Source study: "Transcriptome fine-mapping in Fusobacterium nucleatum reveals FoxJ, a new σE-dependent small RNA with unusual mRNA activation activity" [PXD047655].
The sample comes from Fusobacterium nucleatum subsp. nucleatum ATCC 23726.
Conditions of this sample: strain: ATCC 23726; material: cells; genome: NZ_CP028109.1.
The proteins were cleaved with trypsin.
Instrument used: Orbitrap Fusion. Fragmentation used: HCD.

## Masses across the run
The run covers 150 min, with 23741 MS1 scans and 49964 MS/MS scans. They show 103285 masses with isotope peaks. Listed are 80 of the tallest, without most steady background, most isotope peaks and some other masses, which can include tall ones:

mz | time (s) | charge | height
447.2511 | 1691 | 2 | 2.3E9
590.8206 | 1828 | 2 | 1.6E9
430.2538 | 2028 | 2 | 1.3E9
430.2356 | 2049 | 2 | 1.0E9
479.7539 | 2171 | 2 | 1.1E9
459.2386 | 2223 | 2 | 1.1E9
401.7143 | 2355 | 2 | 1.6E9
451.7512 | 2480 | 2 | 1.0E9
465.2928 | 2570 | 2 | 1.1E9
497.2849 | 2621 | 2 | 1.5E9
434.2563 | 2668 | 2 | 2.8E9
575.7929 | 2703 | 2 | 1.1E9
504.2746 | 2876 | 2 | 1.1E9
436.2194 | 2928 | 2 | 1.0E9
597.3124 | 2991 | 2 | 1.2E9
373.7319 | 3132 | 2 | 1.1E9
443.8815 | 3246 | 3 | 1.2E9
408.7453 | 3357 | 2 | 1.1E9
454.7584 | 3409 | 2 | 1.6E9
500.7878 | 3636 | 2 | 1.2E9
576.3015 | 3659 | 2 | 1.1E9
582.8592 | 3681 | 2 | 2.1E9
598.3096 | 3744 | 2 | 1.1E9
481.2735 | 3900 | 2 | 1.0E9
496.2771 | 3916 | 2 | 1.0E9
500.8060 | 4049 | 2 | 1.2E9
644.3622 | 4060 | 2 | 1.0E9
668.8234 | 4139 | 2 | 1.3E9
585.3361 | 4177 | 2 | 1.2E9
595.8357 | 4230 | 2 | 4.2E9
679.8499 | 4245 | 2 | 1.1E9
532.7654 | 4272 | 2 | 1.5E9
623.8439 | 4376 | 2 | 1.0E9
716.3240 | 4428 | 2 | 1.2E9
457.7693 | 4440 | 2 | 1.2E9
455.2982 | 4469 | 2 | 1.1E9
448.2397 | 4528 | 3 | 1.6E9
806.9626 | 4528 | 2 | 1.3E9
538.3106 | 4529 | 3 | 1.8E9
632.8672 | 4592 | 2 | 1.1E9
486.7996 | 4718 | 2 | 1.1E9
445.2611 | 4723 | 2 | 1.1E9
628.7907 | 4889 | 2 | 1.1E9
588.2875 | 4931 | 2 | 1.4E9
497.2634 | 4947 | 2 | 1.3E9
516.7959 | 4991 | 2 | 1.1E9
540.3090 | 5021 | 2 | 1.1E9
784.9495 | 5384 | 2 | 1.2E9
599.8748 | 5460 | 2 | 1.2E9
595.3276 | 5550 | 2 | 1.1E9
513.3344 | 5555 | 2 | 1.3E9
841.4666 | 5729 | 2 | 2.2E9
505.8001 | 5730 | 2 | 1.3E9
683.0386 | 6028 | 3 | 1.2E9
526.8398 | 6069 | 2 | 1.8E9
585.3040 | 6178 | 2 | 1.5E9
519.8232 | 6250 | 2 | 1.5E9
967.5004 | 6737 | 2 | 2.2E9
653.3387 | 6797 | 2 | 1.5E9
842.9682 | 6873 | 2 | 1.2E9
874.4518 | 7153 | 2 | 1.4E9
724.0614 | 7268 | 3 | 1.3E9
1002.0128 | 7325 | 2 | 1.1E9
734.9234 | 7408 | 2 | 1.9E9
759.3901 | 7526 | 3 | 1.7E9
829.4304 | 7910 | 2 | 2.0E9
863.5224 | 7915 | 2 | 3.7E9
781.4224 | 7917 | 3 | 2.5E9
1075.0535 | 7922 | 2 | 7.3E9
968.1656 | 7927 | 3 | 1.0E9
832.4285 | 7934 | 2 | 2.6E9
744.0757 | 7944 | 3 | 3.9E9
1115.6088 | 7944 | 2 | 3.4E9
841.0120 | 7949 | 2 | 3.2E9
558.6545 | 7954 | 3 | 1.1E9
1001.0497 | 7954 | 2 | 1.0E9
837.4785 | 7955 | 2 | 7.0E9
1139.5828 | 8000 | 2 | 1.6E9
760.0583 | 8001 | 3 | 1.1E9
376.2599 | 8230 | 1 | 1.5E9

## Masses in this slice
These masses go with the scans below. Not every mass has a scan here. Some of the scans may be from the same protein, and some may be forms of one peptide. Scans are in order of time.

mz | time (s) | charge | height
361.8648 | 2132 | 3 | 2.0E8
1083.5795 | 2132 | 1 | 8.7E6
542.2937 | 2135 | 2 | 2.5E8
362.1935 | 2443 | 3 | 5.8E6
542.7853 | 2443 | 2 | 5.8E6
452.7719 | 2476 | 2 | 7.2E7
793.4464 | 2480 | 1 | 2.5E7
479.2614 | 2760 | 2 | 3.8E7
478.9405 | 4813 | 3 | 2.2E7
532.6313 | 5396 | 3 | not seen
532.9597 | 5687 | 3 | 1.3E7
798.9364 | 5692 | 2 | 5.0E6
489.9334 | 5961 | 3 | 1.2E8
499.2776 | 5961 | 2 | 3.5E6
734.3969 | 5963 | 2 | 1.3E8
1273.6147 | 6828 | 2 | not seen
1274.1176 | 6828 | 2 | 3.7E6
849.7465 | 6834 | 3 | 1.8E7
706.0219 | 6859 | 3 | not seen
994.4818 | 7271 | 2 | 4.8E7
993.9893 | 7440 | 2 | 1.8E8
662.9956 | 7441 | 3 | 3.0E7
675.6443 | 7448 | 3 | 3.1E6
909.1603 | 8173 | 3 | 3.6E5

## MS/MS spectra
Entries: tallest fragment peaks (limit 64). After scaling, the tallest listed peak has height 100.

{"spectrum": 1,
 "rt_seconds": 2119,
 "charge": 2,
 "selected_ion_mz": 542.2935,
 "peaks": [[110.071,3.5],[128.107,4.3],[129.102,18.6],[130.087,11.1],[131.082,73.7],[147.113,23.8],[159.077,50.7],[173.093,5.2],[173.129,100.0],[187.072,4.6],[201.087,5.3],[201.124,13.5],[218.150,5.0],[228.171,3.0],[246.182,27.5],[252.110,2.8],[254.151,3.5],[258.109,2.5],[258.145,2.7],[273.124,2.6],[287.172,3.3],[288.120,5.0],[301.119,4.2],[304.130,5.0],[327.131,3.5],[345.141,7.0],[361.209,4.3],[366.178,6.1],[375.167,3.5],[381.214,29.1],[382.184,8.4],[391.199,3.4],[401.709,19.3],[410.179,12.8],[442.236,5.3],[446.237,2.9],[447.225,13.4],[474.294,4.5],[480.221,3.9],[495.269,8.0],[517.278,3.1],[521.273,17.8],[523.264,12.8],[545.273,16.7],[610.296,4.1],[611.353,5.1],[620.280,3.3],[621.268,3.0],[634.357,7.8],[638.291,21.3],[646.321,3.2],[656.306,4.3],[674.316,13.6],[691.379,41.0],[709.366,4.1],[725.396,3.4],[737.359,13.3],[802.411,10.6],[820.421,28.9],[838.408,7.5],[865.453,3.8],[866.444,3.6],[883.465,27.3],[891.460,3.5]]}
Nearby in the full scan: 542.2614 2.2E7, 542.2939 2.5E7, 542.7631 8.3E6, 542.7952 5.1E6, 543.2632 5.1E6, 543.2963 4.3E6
Matches:
1. TVGTNHIDVK, 99%
Marked peaks: 110.071 is imm(H), 129.102 is y1-18, 130.087 is y1-17, 147.113 is y1, 173.129 is a2, 201.124 is b2, 228.171 is y2-18, 246.182 is y2, 258.145 is b3, 361.209 is y3, 366.178 is HID internal, 410.179 is GTNH internal, 442.236 is y8(2+), 474.294 is y4, 480.221 is NHID internal, 610.296 is b6, 611.353 is y5, 725.396 is y6, 838.408 is b8, 865.453 is y8-18, 866.444 is y8-17, 883.465 is y8

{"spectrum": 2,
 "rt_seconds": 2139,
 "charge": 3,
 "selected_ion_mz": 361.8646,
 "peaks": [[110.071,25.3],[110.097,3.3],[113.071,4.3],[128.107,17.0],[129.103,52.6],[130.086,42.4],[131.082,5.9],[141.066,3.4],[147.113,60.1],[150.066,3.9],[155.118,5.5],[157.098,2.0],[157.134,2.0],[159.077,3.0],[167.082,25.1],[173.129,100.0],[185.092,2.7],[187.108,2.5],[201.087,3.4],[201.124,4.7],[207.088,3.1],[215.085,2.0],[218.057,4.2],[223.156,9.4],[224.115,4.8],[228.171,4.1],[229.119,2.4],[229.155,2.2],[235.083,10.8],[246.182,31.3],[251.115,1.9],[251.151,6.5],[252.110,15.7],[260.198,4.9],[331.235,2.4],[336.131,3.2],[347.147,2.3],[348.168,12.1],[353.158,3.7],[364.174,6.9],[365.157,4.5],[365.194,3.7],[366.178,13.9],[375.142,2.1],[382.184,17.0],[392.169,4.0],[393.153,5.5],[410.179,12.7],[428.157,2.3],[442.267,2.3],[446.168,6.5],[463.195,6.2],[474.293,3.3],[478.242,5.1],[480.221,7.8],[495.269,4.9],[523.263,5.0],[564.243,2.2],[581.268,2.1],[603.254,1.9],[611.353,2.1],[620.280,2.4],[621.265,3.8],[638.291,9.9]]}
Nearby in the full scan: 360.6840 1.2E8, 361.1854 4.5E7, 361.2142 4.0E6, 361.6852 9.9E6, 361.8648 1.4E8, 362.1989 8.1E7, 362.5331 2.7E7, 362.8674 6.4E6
The same neutral mass as scan 1, at another charge and at about the same time. The peaks in common include scan 1's b2, y1, y2, y4 and y5.
Matches:
1. TVGTNHIDVK, 95%
Marked peaks: 110.071 is imm(H), 129.103 is y1-18, 130.086 is y1-17, 131.082 is GT-28 internal, 141.066 is GT-18 internal, 147.113 is y1, 157.098 is VG internal, 159.077 is GT internal, 173.129 is a2, 201.124 is b2, 223.156 is HI-28 internal, 224.115 is NH-28 internal, 228.171 is y2-18, 229.119 is ID internal, 229.155 is y2-17, 246.182 is y2, 251.151 is HI internal, 252.110 is NH internal, 353.158 is TNH internal, 365.194 is NHI internal, 366.178 is HID internal, 410.179 is GTNH internal, 474.293 is y4, 480.221 is NHID internal, 611.353 is y5

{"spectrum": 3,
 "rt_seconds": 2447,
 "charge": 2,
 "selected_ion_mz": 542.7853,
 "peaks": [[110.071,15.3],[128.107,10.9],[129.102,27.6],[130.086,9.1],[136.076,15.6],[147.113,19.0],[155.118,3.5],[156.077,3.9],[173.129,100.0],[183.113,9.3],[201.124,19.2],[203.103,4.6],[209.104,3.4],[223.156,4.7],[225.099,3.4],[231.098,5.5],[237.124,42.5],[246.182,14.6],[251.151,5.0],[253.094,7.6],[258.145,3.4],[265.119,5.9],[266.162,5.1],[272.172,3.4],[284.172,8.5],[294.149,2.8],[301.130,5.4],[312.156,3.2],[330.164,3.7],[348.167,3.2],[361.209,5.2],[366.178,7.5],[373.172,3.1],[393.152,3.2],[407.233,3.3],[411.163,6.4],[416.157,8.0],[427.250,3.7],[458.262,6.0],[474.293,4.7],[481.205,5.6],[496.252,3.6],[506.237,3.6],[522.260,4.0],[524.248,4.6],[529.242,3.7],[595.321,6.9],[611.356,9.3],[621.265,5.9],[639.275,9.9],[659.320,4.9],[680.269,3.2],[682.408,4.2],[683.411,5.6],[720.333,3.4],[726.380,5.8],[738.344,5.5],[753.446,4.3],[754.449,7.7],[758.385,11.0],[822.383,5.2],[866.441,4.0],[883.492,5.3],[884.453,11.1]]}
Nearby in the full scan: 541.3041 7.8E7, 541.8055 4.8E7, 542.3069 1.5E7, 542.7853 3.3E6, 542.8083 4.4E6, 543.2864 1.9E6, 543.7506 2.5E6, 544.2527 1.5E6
Compared with scan 1, the neutral mass is about 0.98 Da heavier. Recurring here: scan 1's b2, b3, y1, y2, y3, y4 and y5. Shifted by that mass: scan 1's y6 to 726.380, y8 to 884.453.
Matches:
1. TVGTN[Deamidated]HIDVK, 99%
Marked peaks: 110.071 is imm(H), 129.102 is y1-18, 130.086 is y1-17, 147.113 is y1, 173.129 is a2, 183.113 is b2-18, 201.124 is b2, 223.156 is HI-28 internal, 225.099 is N[Deamidated]H-28 internal, 246.182 is y2, 251.151 is HI internal, 253.094 is N[Deamidated]H internal, 258.145 is b3, 361.209 is y3, 366.178 is N[Deamidated]HI internal, 373.172 is VGTN[Deamidated] internal, 411.163 is GTN[Deamidated]H internal, 474.293 is y4, 481.205 is N[Deamidated]HID internal, 611.356 is y5, 726.380 is y6, 866.441 is y8-18, 884.453 is y8

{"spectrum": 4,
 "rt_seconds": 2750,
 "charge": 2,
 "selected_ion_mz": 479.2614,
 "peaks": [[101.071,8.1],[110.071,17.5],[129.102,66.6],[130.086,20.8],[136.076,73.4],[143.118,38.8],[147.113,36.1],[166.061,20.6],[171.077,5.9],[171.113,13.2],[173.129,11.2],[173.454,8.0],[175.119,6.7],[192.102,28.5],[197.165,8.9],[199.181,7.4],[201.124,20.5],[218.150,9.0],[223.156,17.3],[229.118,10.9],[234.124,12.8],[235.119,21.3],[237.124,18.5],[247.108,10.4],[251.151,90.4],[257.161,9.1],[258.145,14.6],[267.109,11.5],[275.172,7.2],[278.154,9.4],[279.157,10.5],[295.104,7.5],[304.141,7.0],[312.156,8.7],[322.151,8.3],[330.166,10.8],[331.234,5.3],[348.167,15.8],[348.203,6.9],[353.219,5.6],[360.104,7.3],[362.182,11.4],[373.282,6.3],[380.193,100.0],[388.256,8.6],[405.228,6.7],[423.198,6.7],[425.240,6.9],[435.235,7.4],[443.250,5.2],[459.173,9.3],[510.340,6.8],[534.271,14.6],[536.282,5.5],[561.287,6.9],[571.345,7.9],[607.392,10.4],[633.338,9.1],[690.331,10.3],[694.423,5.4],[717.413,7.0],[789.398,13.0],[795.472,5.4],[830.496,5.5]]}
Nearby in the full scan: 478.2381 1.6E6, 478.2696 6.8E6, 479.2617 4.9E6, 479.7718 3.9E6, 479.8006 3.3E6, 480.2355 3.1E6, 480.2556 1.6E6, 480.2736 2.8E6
Matches:
1. HLPYTAQK, 40%
Marked peaks: 101.071 is imm(Q), 110.071 is imm(H), 129.102 is y1-18, 130.086 is y1-17, 136.076 is imm(Y), 147.113 is y1, 223.156 is a2, 251.151 is b2, 257.161 is y2-18, 258.145 is y2-17, 275.172 is y2, 348.203 is b3
Likely interfering peptide: AVVEDDLAK, 2+, precursor 480.26. Ions: 171.113 is b2, 218.150 is y2, 331.234 is y3, 561.287 is y5, 690.331 is y6, 789.398 is y7

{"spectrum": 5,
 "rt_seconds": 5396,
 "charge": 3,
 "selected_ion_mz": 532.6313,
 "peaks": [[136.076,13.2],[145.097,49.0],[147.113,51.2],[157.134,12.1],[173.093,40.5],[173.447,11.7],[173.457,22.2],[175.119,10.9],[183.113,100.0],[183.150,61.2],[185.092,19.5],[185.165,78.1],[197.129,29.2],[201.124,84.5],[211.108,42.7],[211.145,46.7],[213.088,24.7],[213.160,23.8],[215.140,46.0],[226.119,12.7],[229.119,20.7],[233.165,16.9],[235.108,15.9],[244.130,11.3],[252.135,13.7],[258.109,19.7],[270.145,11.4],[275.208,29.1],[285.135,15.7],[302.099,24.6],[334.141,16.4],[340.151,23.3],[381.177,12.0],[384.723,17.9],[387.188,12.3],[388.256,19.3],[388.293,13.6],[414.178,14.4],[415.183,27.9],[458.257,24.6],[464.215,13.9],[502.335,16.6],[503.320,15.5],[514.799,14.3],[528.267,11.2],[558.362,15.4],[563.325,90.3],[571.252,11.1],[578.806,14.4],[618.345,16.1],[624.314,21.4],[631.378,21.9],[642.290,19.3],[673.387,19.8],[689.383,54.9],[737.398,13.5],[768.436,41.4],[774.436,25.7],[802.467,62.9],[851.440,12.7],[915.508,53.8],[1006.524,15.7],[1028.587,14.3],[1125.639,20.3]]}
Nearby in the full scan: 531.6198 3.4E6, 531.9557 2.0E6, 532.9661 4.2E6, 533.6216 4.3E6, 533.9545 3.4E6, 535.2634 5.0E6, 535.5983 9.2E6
Matches:
1. EVEIPLFHELNKK, 99%
Marked peaks: 147.113 is y1, 201.124 is a2, 211.108 is b2-18, 229.119 is b2, 275.208 is y2, 340.151 is b3-18, 384.723 is y6(2+), 414.178 is FHE internal, 458.257 is y7(2+), 502.335 is y4, 514.799 is y8(2+), 563.325 is y9(2+), 624.314 is PLFHE internal, 631.378 is y5, 737.398 is PLFHEL internal, 768.436 is y6, 915.508 is y7, 1028.587 is y8, 1125.639 is y9
Likely interfering peptide: ATTAADFIIADDLKK, 3+, precursor 531.62. Ions: 173.093 is b2, 388.293 is y3, 503.320 is y4, 618.345 is y5, 689.383 is y6, 802.467 is y7

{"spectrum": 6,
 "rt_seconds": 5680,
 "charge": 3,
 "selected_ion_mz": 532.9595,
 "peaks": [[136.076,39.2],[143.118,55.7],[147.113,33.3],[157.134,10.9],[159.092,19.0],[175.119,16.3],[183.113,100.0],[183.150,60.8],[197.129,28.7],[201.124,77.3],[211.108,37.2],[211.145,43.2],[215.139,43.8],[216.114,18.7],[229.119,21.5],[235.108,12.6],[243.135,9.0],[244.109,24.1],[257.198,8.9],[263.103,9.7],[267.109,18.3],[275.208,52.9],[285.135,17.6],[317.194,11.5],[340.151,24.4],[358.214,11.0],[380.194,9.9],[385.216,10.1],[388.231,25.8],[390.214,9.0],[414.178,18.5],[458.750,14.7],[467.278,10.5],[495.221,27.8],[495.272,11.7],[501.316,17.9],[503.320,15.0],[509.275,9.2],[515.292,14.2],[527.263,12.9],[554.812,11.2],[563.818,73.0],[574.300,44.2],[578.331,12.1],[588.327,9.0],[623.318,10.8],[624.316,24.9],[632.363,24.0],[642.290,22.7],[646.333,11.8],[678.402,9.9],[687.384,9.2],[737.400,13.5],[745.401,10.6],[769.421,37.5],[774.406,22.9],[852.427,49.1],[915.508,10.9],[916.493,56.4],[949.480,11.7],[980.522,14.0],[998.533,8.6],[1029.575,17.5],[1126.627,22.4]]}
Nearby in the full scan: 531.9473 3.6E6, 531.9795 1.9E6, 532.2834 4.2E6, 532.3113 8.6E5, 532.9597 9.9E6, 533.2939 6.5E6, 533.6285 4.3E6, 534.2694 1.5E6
Compared with scan 5, the neutral mass is about 0.98 Da heavier. Shared peaks include that scan's b2, y1 and y2. Moved by the same mass, divided by the ion's charge: scan 5's y4 to 503.320, y5 to 632.363, y6 to 769.421, y6(2+) to 385.216, y7 to 916.493.
Matches:
1. EVEIPLFHELN[Deamidated]KK, 98%
Marked peaks: 147.113 is y1, 201.124 is a2, 211.108 is b2-18, 229.119 is b2, 257.198 is y2-18, 275.208 is y2, 340.151 is b3-18, 358.214 is PLF internal, 380.194 is HEL internal, 385.216 is y6(2+), 414.178 is FHE internal, 458.750 is y7(2+), 495.221 is HELN[Deamidated] internal, 495.272 is PLFH internal, 503.320 is y4, 515.292 is y8(2+), 527.263 is LFHE internal, 554.812 is y9-18(2+), 563.818 is y9(2+), 624.316 is PLFHE internal, 632.363 is y5, 737.400 is PLFHEL internal, 769.421 is y6, 916.493 is y7, 1029.575 is y8, 1126.627 is y9

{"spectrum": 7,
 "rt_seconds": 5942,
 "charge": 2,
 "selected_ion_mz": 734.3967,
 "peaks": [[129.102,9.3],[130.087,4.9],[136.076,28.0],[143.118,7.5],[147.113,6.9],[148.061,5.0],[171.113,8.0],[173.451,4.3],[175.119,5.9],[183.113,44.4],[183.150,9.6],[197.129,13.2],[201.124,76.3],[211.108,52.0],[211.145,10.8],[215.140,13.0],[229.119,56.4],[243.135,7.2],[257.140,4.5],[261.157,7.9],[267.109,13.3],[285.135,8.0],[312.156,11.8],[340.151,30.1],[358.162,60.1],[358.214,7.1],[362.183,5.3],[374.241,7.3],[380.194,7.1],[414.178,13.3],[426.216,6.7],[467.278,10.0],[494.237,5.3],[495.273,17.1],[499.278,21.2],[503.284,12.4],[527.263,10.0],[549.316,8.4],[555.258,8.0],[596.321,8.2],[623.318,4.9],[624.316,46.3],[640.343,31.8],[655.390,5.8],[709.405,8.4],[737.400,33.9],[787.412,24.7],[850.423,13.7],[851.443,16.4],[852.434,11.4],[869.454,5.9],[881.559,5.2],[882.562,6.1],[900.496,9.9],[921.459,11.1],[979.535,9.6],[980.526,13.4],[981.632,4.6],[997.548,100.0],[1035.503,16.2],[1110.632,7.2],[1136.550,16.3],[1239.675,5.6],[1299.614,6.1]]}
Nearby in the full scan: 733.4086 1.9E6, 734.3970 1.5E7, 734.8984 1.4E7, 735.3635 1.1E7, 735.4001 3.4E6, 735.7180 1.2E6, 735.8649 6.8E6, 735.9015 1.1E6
Compared with scan 5, the neutral mass is about 128.09 Da lighter. The peaks in common include scan 5's b2 and y1. Shifted by that mass: scan 5's y4 to 374.241 (y3 here), y5 to 503.284 (y4 here), y6 to 640.343 (y5 here), y7 to 787.412 (y6 here), y8 to 900.496 (y7 here).
Matches:
1. EVEIPLFHELNK, 99%
Marked peaks: 129.102 is y1-18, 130.087 is y1-17, 147.113 is y1, 183.150 is IP-28 internal, 201.124 is a2, 211.108 is b2-18, 211.145 is IP internal, 215.140 is EI-28 internal, 229.119 is b2, 243.135 is EI internal, 257.140 is FH-28 internal, 261.157 is y2, 267.109 is HE internal, 285.135 is FH internal, 340.151 is b3-18, 358.162 is b3, 358.214 is PLF internal, 362.183 is HEL-18 internal, 374.241 is y3, 380.194 is HEL internal, 414.178 is FHE internal, 494.237 is HELN internal, 495.273 is PLFH internal, 499.278 is y8(2+), 503.284 is y4, 527.263 is LFHE internal, 623.318 is y5-17, 624.316 is PLFHE internal, 640.343 is y5, 737.400 is PLFHEL internal, 787.412 is y6, 900.496 is y7, 979.535 is y8-18, 980.526 is y8-17, 997.548 is y8, 1110.632 is y9, 1239.675 is y10

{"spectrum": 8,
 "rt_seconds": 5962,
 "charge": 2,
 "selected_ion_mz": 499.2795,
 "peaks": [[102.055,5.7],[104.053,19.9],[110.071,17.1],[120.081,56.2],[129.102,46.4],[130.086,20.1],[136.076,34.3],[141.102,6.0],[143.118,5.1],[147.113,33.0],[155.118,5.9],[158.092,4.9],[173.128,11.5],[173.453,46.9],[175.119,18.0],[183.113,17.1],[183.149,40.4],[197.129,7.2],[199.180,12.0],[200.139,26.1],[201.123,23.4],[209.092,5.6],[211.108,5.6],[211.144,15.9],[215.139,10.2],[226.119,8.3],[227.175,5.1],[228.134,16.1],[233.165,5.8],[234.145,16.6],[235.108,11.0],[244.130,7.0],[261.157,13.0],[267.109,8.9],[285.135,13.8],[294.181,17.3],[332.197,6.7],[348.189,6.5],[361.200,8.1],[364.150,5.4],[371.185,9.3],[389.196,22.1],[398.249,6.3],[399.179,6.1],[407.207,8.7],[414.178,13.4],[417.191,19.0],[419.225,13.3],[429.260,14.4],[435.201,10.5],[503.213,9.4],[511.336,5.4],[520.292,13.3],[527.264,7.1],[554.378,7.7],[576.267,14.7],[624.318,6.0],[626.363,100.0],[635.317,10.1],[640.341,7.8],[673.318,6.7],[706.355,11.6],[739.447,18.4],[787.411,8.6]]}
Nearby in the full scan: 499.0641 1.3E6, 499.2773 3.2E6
Compared with scan 7, the neutral mass is about 470.23 Da lighter. Recurring here: scan 7's y1, y2, y5 and y6.
Matches:
1. PLFHELNK, 80%
Marked peaks: 102.055 is imm(E), 110.071 is imm(H), 120.081 is imm(F), 129.102 is y1-18, 130.086 is y1-17, 147.113 is y1, 183.149 is a2, 211.144 is b2, 244.130 is y2-17, 261.157 is y2, 414.178 is FHE internal, 527.264 is LFHE internal, 624.318 is b5, 640.341 is y5, 787.411 is y6

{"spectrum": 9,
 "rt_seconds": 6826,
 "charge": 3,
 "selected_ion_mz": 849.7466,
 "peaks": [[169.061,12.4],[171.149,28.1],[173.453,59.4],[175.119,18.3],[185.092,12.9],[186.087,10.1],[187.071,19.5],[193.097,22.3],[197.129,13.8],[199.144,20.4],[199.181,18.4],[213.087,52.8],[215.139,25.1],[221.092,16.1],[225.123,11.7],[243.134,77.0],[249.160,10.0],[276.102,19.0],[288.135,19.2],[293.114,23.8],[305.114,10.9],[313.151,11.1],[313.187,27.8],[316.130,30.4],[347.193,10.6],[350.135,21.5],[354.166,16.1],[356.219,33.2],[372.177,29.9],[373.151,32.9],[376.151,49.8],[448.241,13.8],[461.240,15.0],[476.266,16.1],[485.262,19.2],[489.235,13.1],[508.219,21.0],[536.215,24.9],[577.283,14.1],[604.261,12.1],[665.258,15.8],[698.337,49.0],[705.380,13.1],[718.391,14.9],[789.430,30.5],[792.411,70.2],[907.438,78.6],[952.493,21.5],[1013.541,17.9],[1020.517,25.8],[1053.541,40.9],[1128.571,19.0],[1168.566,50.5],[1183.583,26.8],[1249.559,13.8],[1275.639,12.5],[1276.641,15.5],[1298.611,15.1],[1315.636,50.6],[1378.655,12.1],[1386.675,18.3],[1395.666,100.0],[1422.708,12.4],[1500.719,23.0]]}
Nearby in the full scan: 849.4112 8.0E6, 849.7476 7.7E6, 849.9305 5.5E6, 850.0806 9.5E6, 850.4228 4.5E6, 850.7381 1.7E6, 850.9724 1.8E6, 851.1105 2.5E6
Matches:
1. EGFGYELELIPDYLN[Deamidated]SKETAEK isolated at M+1, 90%
Marked peaks: 169.061 is b2-18, 187.071 is b2, 316.130 is b3-18, 347.193 is y3, 350.135 is GYE internal, 354.166 is ELE-18 internal, 356.219 is LEL internal, 372.177 is ELE internal, 373.151 is b4-18, 376.151 is PDY internal, 448.241 is y4, 485.262 is ELEL internal, 489.235 is IPDY internal, 536.215 is b5-18, 577.283 is y5, 604.261 is PDYLN[Deamidated] internal, 665.258 is b6-18, 698.337 is y12(2+), 705.380 is y6, 792.411 is y7, 907.438 is y8, 1020.517 is y9, 1183.583 is y10, 1298.611 is y11, 1395.666 is y12

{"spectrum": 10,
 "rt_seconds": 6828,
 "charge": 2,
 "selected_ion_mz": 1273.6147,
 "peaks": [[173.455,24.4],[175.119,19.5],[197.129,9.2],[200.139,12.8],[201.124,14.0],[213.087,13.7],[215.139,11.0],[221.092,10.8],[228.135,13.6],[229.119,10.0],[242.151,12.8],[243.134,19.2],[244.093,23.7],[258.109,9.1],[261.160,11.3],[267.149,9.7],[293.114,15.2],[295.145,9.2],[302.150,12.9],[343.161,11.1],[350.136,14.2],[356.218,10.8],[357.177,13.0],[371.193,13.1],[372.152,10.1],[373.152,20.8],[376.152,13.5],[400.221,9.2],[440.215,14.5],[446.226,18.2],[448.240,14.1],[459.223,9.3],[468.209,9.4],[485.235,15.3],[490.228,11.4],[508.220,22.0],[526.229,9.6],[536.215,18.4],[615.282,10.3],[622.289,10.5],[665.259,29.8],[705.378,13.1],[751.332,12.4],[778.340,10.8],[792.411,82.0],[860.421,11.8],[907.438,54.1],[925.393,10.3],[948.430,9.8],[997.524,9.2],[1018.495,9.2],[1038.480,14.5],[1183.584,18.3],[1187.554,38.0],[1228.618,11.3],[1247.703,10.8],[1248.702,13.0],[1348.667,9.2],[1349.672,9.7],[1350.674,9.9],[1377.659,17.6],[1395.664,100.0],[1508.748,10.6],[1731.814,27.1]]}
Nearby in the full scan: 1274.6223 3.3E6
Matches:
1. EGFGYELELIPDYLN[Deamidated]SKETAEK, 90%
Marked peaks: 350.136 is GYE internal, 356.218 is LEL internal, 373.152 is b4-18, 376.152 is PDY internal, 446.226 is SKET internal, 448.240 is y4, 536.215 is b5-18, 665.259 is b6-18, 705.378 is y6, 778.340 is b7-18, 792.411 is y7, 907.438 is y8, 925.393 is b8, 1038.480 is b9, 1183.584 is y10, 1377.659 is y12-18, 1395.664 is y12, 1508.748 is y13

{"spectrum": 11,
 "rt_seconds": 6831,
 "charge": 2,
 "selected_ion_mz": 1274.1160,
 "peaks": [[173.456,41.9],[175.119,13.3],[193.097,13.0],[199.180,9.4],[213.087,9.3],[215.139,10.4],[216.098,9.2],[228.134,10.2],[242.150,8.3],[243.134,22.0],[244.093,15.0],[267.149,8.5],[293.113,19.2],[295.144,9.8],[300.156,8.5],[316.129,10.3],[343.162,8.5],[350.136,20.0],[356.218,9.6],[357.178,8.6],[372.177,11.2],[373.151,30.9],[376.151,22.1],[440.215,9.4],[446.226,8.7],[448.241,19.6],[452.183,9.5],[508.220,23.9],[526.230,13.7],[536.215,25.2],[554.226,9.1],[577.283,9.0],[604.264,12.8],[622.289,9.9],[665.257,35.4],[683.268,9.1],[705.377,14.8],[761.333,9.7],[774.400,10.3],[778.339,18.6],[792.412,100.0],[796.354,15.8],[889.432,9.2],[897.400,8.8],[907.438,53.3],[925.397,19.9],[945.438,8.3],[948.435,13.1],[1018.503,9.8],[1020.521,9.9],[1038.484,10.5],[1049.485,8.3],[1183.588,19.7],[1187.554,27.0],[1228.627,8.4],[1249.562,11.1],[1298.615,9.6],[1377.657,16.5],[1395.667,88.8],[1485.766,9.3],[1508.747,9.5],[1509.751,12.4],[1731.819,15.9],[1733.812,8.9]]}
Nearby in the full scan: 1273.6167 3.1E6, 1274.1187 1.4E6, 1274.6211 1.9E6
Matches:
1. EGFGYELELIPDYLN[Deamidated]SKETAEK isolated at M+1, 90%
Marked peaks: 213.087 is PD internal, 215.139 is EL-28 internal, 243.134 is EL internal, 293.113 is YE internal, 316.129 is b3-18, 350.136 is GYE internal, 356.218 is LEL internal, 372.177 is ELE internal, 373.151 is b4-18, 376.151 is PDY internal, 446.226 is SKET internal, 448.241 is y4, 526.230 is a5, 536.215 is b5-18, 554.226 is b5, 577.283 is y5, 604.264 is PDYLN[Deamidated] internal, 665.257 is b6-18, 683.268 is b6, 705.377 is y6, 774.400 is y7-18, 778.339 is b7-18, 792.412 is y7, 796.354 is b7, 889.432 is y8-18, 897.400 is a8, 907.438 is y8, 925.397 is b8, 1020.521 is y9, 1038.484 is b9, 1183.588 is y10, 1298.615 is y11, 1377.657 is y12-18, 1395.667 is y12, 1508.747 is y13, 1509.751 is y13 iso1

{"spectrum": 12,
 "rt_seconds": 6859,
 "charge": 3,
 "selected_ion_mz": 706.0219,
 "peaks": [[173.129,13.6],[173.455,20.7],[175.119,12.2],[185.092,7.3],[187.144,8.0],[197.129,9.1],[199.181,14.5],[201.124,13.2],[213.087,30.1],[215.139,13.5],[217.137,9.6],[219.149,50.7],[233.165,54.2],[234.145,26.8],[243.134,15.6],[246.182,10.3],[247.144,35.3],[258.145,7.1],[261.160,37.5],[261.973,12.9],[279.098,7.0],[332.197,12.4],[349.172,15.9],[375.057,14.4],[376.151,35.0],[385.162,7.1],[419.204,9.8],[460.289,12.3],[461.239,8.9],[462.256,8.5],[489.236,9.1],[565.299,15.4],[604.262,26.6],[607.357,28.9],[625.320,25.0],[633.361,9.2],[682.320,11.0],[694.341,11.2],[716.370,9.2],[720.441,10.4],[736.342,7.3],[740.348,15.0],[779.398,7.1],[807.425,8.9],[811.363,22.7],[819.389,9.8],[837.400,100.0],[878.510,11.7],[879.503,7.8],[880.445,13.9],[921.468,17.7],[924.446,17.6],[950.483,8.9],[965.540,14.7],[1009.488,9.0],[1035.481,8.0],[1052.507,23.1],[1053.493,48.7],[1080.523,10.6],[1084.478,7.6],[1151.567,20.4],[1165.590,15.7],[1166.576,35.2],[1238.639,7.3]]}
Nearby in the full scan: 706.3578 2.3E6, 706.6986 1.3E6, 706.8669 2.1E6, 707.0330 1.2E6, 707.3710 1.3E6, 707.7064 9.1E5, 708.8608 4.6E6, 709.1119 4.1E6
Matches:
1. KEGFGYELELIPDYLN[Deamidated]SK, 99%
Marked peaks: 234.145 is y2, 258.145 is b2, 349.172 is y3, 376.151 is PDY internal, 419.204 is y7(2+), 462.256 is y4, 489.236 is IPDY internal, 604.262 is PDYLN[Deamidated] internal, 625.320 is y5, 682.320 is b6, 740.348 is y6, 811.363 is b7, 819.389 is y7-18, 837.400 is y7, 924.446 is b8, 950.483 is y8, 1035.481 is b9-18, 1053.493 is b9, 1166.576 is b10

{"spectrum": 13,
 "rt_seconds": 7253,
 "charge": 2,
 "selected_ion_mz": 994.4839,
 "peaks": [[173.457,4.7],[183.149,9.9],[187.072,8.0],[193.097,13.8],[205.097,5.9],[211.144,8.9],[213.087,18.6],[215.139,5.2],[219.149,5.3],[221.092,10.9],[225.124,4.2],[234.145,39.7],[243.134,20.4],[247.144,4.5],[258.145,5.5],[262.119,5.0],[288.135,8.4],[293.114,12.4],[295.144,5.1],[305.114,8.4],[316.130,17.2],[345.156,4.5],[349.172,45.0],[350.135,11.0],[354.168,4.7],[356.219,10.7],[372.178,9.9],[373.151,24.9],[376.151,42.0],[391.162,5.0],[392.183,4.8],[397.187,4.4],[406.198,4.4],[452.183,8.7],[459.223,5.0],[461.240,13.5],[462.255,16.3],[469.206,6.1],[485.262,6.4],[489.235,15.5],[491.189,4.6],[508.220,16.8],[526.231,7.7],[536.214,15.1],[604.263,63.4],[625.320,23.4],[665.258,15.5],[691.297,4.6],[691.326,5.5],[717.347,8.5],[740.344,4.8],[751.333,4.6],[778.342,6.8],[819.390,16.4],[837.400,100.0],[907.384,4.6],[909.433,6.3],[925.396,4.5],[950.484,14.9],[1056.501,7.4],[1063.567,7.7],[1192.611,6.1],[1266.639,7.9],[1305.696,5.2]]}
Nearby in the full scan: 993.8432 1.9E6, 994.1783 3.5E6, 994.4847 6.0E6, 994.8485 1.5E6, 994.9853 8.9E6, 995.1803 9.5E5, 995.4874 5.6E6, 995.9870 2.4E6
Compared with scan 12, the neutral mass is about 128.09 Da lighter. Shared peaks include scan 12's y2, y3, y4, y5, y6, y7 and y8. Shifted by that mass: scan 12's b9 to 925.396 (b8 here).
Matches:
1. EGFGYELELIPDYLN[Deamidated]SK, 99%
Marked peaks: 183.149 is IP-28 internal, 187.072 is b2, 193.097 is GY-28 internal, 205.097 is GF internal, 211.144 is IP internal, 213.087 is PD internal, 215.139 is EL-28 internal, 221.092 is GY internal, 225.124 is EL-18 internal, 234.145 is y2, 243.134 is EL internal, 262.119 is GFG internal, 293.114 is YE internal, 316.130 is b3-18, 349.172 is y3, 350.135 is GYE internal, 354.168 is ELE-18 internal, 356.219 is LEL internal, 372.178 is ELE internal, 373.151 is b4-18, 376.151 is PDY internal, 391.162 is b4, 392.183 is DYL internal, 406.198 is YEL internal, 462.255 is y4, 485.262 is ELEL internal, 489.235 is IPDY internal, 536.214 is b5-18, 604.263 is PDYLN[Deamidated] internal, 625.320 is y5, 665.258 is b6-18, 691.297 is PDYLN[Deamidated]S internal, 740.344 is y6, 778.342 is b7-18, 819.390 is y7-18, 837.400 is y7, 907.384 is b8-18, 925.396 is b8, 950.484 is y8, 1063.567 is y9, 1192.611 is y10, 1305.696 is y11

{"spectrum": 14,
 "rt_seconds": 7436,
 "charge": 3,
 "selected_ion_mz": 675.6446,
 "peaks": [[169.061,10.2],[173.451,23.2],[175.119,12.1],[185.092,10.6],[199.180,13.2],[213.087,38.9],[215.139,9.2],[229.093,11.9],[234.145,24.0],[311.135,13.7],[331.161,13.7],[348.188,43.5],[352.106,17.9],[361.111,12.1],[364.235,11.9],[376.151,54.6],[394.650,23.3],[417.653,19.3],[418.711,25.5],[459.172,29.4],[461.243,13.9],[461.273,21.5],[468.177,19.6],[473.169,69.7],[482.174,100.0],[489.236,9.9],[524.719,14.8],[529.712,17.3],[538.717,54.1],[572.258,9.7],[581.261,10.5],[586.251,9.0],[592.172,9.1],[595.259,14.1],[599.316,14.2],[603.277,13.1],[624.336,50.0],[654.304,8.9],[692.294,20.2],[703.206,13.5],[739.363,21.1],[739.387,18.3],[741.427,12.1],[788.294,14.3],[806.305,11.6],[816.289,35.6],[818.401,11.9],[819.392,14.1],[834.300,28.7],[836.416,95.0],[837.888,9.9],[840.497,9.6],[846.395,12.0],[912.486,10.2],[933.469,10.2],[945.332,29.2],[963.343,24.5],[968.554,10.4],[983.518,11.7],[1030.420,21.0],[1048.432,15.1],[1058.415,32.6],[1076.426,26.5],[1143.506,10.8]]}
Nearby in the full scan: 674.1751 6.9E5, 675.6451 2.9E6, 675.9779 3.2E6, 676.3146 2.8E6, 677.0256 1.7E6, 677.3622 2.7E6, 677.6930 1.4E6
Matches:
1. EGFGYELELIPDYLNSK, carrying a calcium ion in place of two protons (+37.947 Da) at an undetermined site, 90%
Marked peaks: 169.061 is b2-18, 234.145 is y2, 331.161 is y3-17, 348.188 is y3, 376.151 is PDY internal, 418.711 is y7(2+), 461.273 is y4, 489.236 is IPDY internal, 603.277 is PDYLN internal, 624.336 is y5, 703.206 is b6-18, 739.363 is y6, 806.305 is a7, 816.289 is b7-18, 818.401 is y7-18, 819.392 is y7-17, 834.300 is b7, 836.416 is y7, 837.888 is y14-17(2+), 846.395 is y14(2+), 945.332 is b8-18, 963.343 is b8, 1048.432 is a9, 1058.415 is b9-18, 1076.426 is b9

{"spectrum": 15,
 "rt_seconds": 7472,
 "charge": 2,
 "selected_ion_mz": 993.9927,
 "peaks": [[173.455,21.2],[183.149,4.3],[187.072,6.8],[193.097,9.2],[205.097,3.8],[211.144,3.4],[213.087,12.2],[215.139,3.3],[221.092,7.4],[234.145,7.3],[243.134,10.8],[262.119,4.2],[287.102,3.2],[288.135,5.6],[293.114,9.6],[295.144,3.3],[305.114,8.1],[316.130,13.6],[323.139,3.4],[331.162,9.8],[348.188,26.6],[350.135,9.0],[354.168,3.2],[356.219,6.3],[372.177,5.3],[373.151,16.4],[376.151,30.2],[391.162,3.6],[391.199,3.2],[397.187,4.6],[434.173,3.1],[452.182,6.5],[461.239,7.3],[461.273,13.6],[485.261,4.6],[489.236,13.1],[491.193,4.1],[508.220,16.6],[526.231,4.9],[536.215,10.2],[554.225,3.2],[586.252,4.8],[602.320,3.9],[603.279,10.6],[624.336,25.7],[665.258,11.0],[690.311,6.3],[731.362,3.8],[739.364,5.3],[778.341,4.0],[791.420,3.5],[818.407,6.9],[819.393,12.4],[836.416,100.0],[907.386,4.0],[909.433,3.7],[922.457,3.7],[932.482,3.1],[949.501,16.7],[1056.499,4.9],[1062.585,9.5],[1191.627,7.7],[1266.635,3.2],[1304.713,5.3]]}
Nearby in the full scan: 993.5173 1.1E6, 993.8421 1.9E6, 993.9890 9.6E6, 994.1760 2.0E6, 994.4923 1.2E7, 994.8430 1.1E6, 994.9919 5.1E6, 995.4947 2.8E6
Compared with scan 13, the neutral mass is about 0.98 Da lighter. The peaks in common include scan 13's b2, b4 and y2. Moved by the same mass: scan 13's y3 to 348.188, y4 to 461.273, y5 to 624.336, y6 to 739.364, y7 to 836.416.
Matches:
1. EGFGYELELIPDYLNSK, 99%
Marked peaks: 183.149 is IP-28 internal, 187.072 is b2, 193.097 is GY-28 internal, 205.097 is GF internal, 211.144 is IP internal, 213.087 is PD internal, 215.139 is EL-28 internal, 221.092 is GY internal, 234.145 is y2, 243.134 is EL internal, 262.119 is GFG internal, 293.114 is YE internal, 316.130 is b3-18, 331.162 is y3-17, 348.188 is y3, 350.135 is GYE internal, 354.168 is ELE-18 internal, 356.219 is LEL internal, 372.177 is ELE internal, 373.151 is b4-18, 376.151 is PDY internal, 391.162 is b4, 391.199 is YLN internal, 461.273 is y4, 485.261 is ELEL internal, 489.236 is IPDY internal, 526.231 is a5, 536.215 is b5-18, 554.225 is b5, 603.279 is PDYLN internal, 624.336 is y5, 665.258 is b6-18, 690.311 is PDYLNS internal, 739.364 is y6, 778.341 is b7-18, 818.407 is y7-18, 819.393 is y7-17, 836.416 is y7, 907.386 is b8-18, 932.482 is y8-17, 949.501 is y8, 1062.585 is y9, 1191.627 is y10, 1304.713 is y11

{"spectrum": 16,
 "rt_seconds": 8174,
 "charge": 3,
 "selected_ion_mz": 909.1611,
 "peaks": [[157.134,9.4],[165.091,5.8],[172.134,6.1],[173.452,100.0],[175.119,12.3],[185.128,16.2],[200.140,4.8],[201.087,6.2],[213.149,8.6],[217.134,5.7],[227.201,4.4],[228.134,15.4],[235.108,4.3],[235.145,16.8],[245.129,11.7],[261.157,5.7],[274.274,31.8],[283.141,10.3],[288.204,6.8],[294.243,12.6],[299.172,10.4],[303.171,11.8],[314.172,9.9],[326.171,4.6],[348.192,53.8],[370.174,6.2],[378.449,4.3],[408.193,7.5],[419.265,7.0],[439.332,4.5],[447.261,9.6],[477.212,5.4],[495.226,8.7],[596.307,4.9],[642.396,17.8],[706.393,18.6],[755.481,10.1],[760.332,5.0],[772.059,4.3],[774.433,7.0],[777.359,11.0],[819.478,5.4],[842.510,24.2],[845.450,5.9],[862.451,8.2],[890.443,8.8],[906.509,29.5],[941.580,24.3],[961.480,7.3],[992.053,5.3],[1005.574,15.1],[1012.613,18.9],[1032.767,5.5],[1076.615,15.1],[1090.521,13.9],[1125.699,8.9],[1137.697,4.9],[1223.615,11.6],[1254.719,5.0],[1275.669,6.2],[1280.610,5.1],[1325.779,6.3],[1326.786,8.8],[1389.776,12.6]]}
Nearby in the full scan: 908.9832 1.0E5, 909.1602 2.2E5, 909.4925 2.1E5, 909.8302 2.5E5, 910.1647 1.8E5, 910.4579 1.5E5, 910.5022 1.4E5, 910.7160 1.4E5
Matches:
1. LAYVPFYSPNAIAELAVSLAM[Oxidation]SLLR, 99%
Marked peaks: 157.134 is a2, 175.119 is y1, 185.128 is b2, 283.141 is PNA internal, 288.204 is y2, 299.172 is NAI internal, 314.172 is IAE internal, 348.192 is b3, 370.174 is SPNA internal, 408.193 is PFY internal, 419.265 is a4, 447.261 is b4, 495.226 is PFYS internal, 596.307 is PNAIAE internal, 642.396 is y6-64, 706.393 is y6, 755.481 is y7-64, 819.478 is y7, 842.510 is y8-64, 906.509 is y8, 941.580 is y9-64, 1005.574 is y9, 1012.613 is y10-64, 1076.615 is y10, 1125.699 is y11-64, 1223.615 is b11, 1325.779 is y13-64, 1326.786 is y13-64 iso1, 1389.776 is y13

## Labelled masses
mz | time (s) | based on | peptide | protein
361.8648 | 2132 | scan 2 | TVGTNHIDVK | pdxB
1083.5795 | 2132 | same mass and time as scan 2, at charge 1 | TVGTNHIDVK | pdxB
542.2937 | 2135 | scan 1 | TVGTNHIDVK | pdxB
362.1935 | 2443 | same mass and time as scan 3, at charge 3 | TVGTN[Deamidated]HIDVK | pdxB
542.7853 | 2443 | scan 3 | TVGTN[Deamidated]HIDVK | pdxB
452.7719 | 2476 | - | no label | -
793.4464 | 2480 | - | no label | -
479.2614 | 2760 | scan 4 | HLPYTAQK (only a guess) | a variant or close relative of pdxB, if the peptide is right
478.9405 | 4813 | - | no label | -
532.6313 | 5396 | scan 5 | EVEIPLFHELNKK | pdxB
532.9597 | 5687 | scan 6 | EVEIPLFHELN[Deamidated]KK | pdxB
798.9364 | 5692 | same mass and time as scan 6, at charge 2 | EVEIPLFHELN[Deamidated]KK | pdxB
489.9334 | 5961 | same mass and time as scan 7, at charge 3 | EVEIPLFHELNK | pdxB
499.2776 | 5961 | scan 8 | PLFHELNK (uncertain) | pdxB, if the peptide is right
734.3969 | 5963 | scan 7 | EVEIPLFHELNK | pdxB
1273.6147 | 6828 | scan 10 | EGFGYELELIPDYLN[Deamidated]SKETAEK | pdxB
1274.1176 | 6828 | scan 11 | EGFGYELELIPDYLN[Deamidated]SKETAEK isolated at M+1 | pdxB
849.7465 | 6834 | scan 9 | EGFGYELELIPDYLN[Deamidated]SKETAEK isolated at M+1 | pdxB
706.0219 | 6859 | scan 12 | KEGFGYELELIPDYLN[Deamidated]SK | pdxB
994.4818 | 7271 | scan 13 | EGFGYELELIPDYLN[Deamidated]SK | pdxB
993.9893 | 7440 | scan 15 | EGFGYELELIPDYLNSK | pdxB
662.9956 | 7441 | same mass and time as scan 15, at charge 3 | EGFGYELELIPDYLNSK | pdxB
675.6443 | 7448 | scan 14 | EGFGYELELIPDYLNSK + a calcium ion in place of two protons (+37.947 Da) (site open) | pdxB
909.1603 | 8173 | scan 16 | LAYVPFYSPNAIAELAVSLAM[Oxidation]SLLR | pdxB

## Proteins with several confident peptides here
- Scans 1, 2, 3, 5, 6, 7, 9, 10, 11, 12, 13, 14, 15 and 16: 7 peptides of 4-phosphoerythronate dehydrogenase (pdxB, D5RE86). These scans cover residues 10-44, 79-88 and 97-121 of its 338 residues. Scans 4 and 8 may belong here too.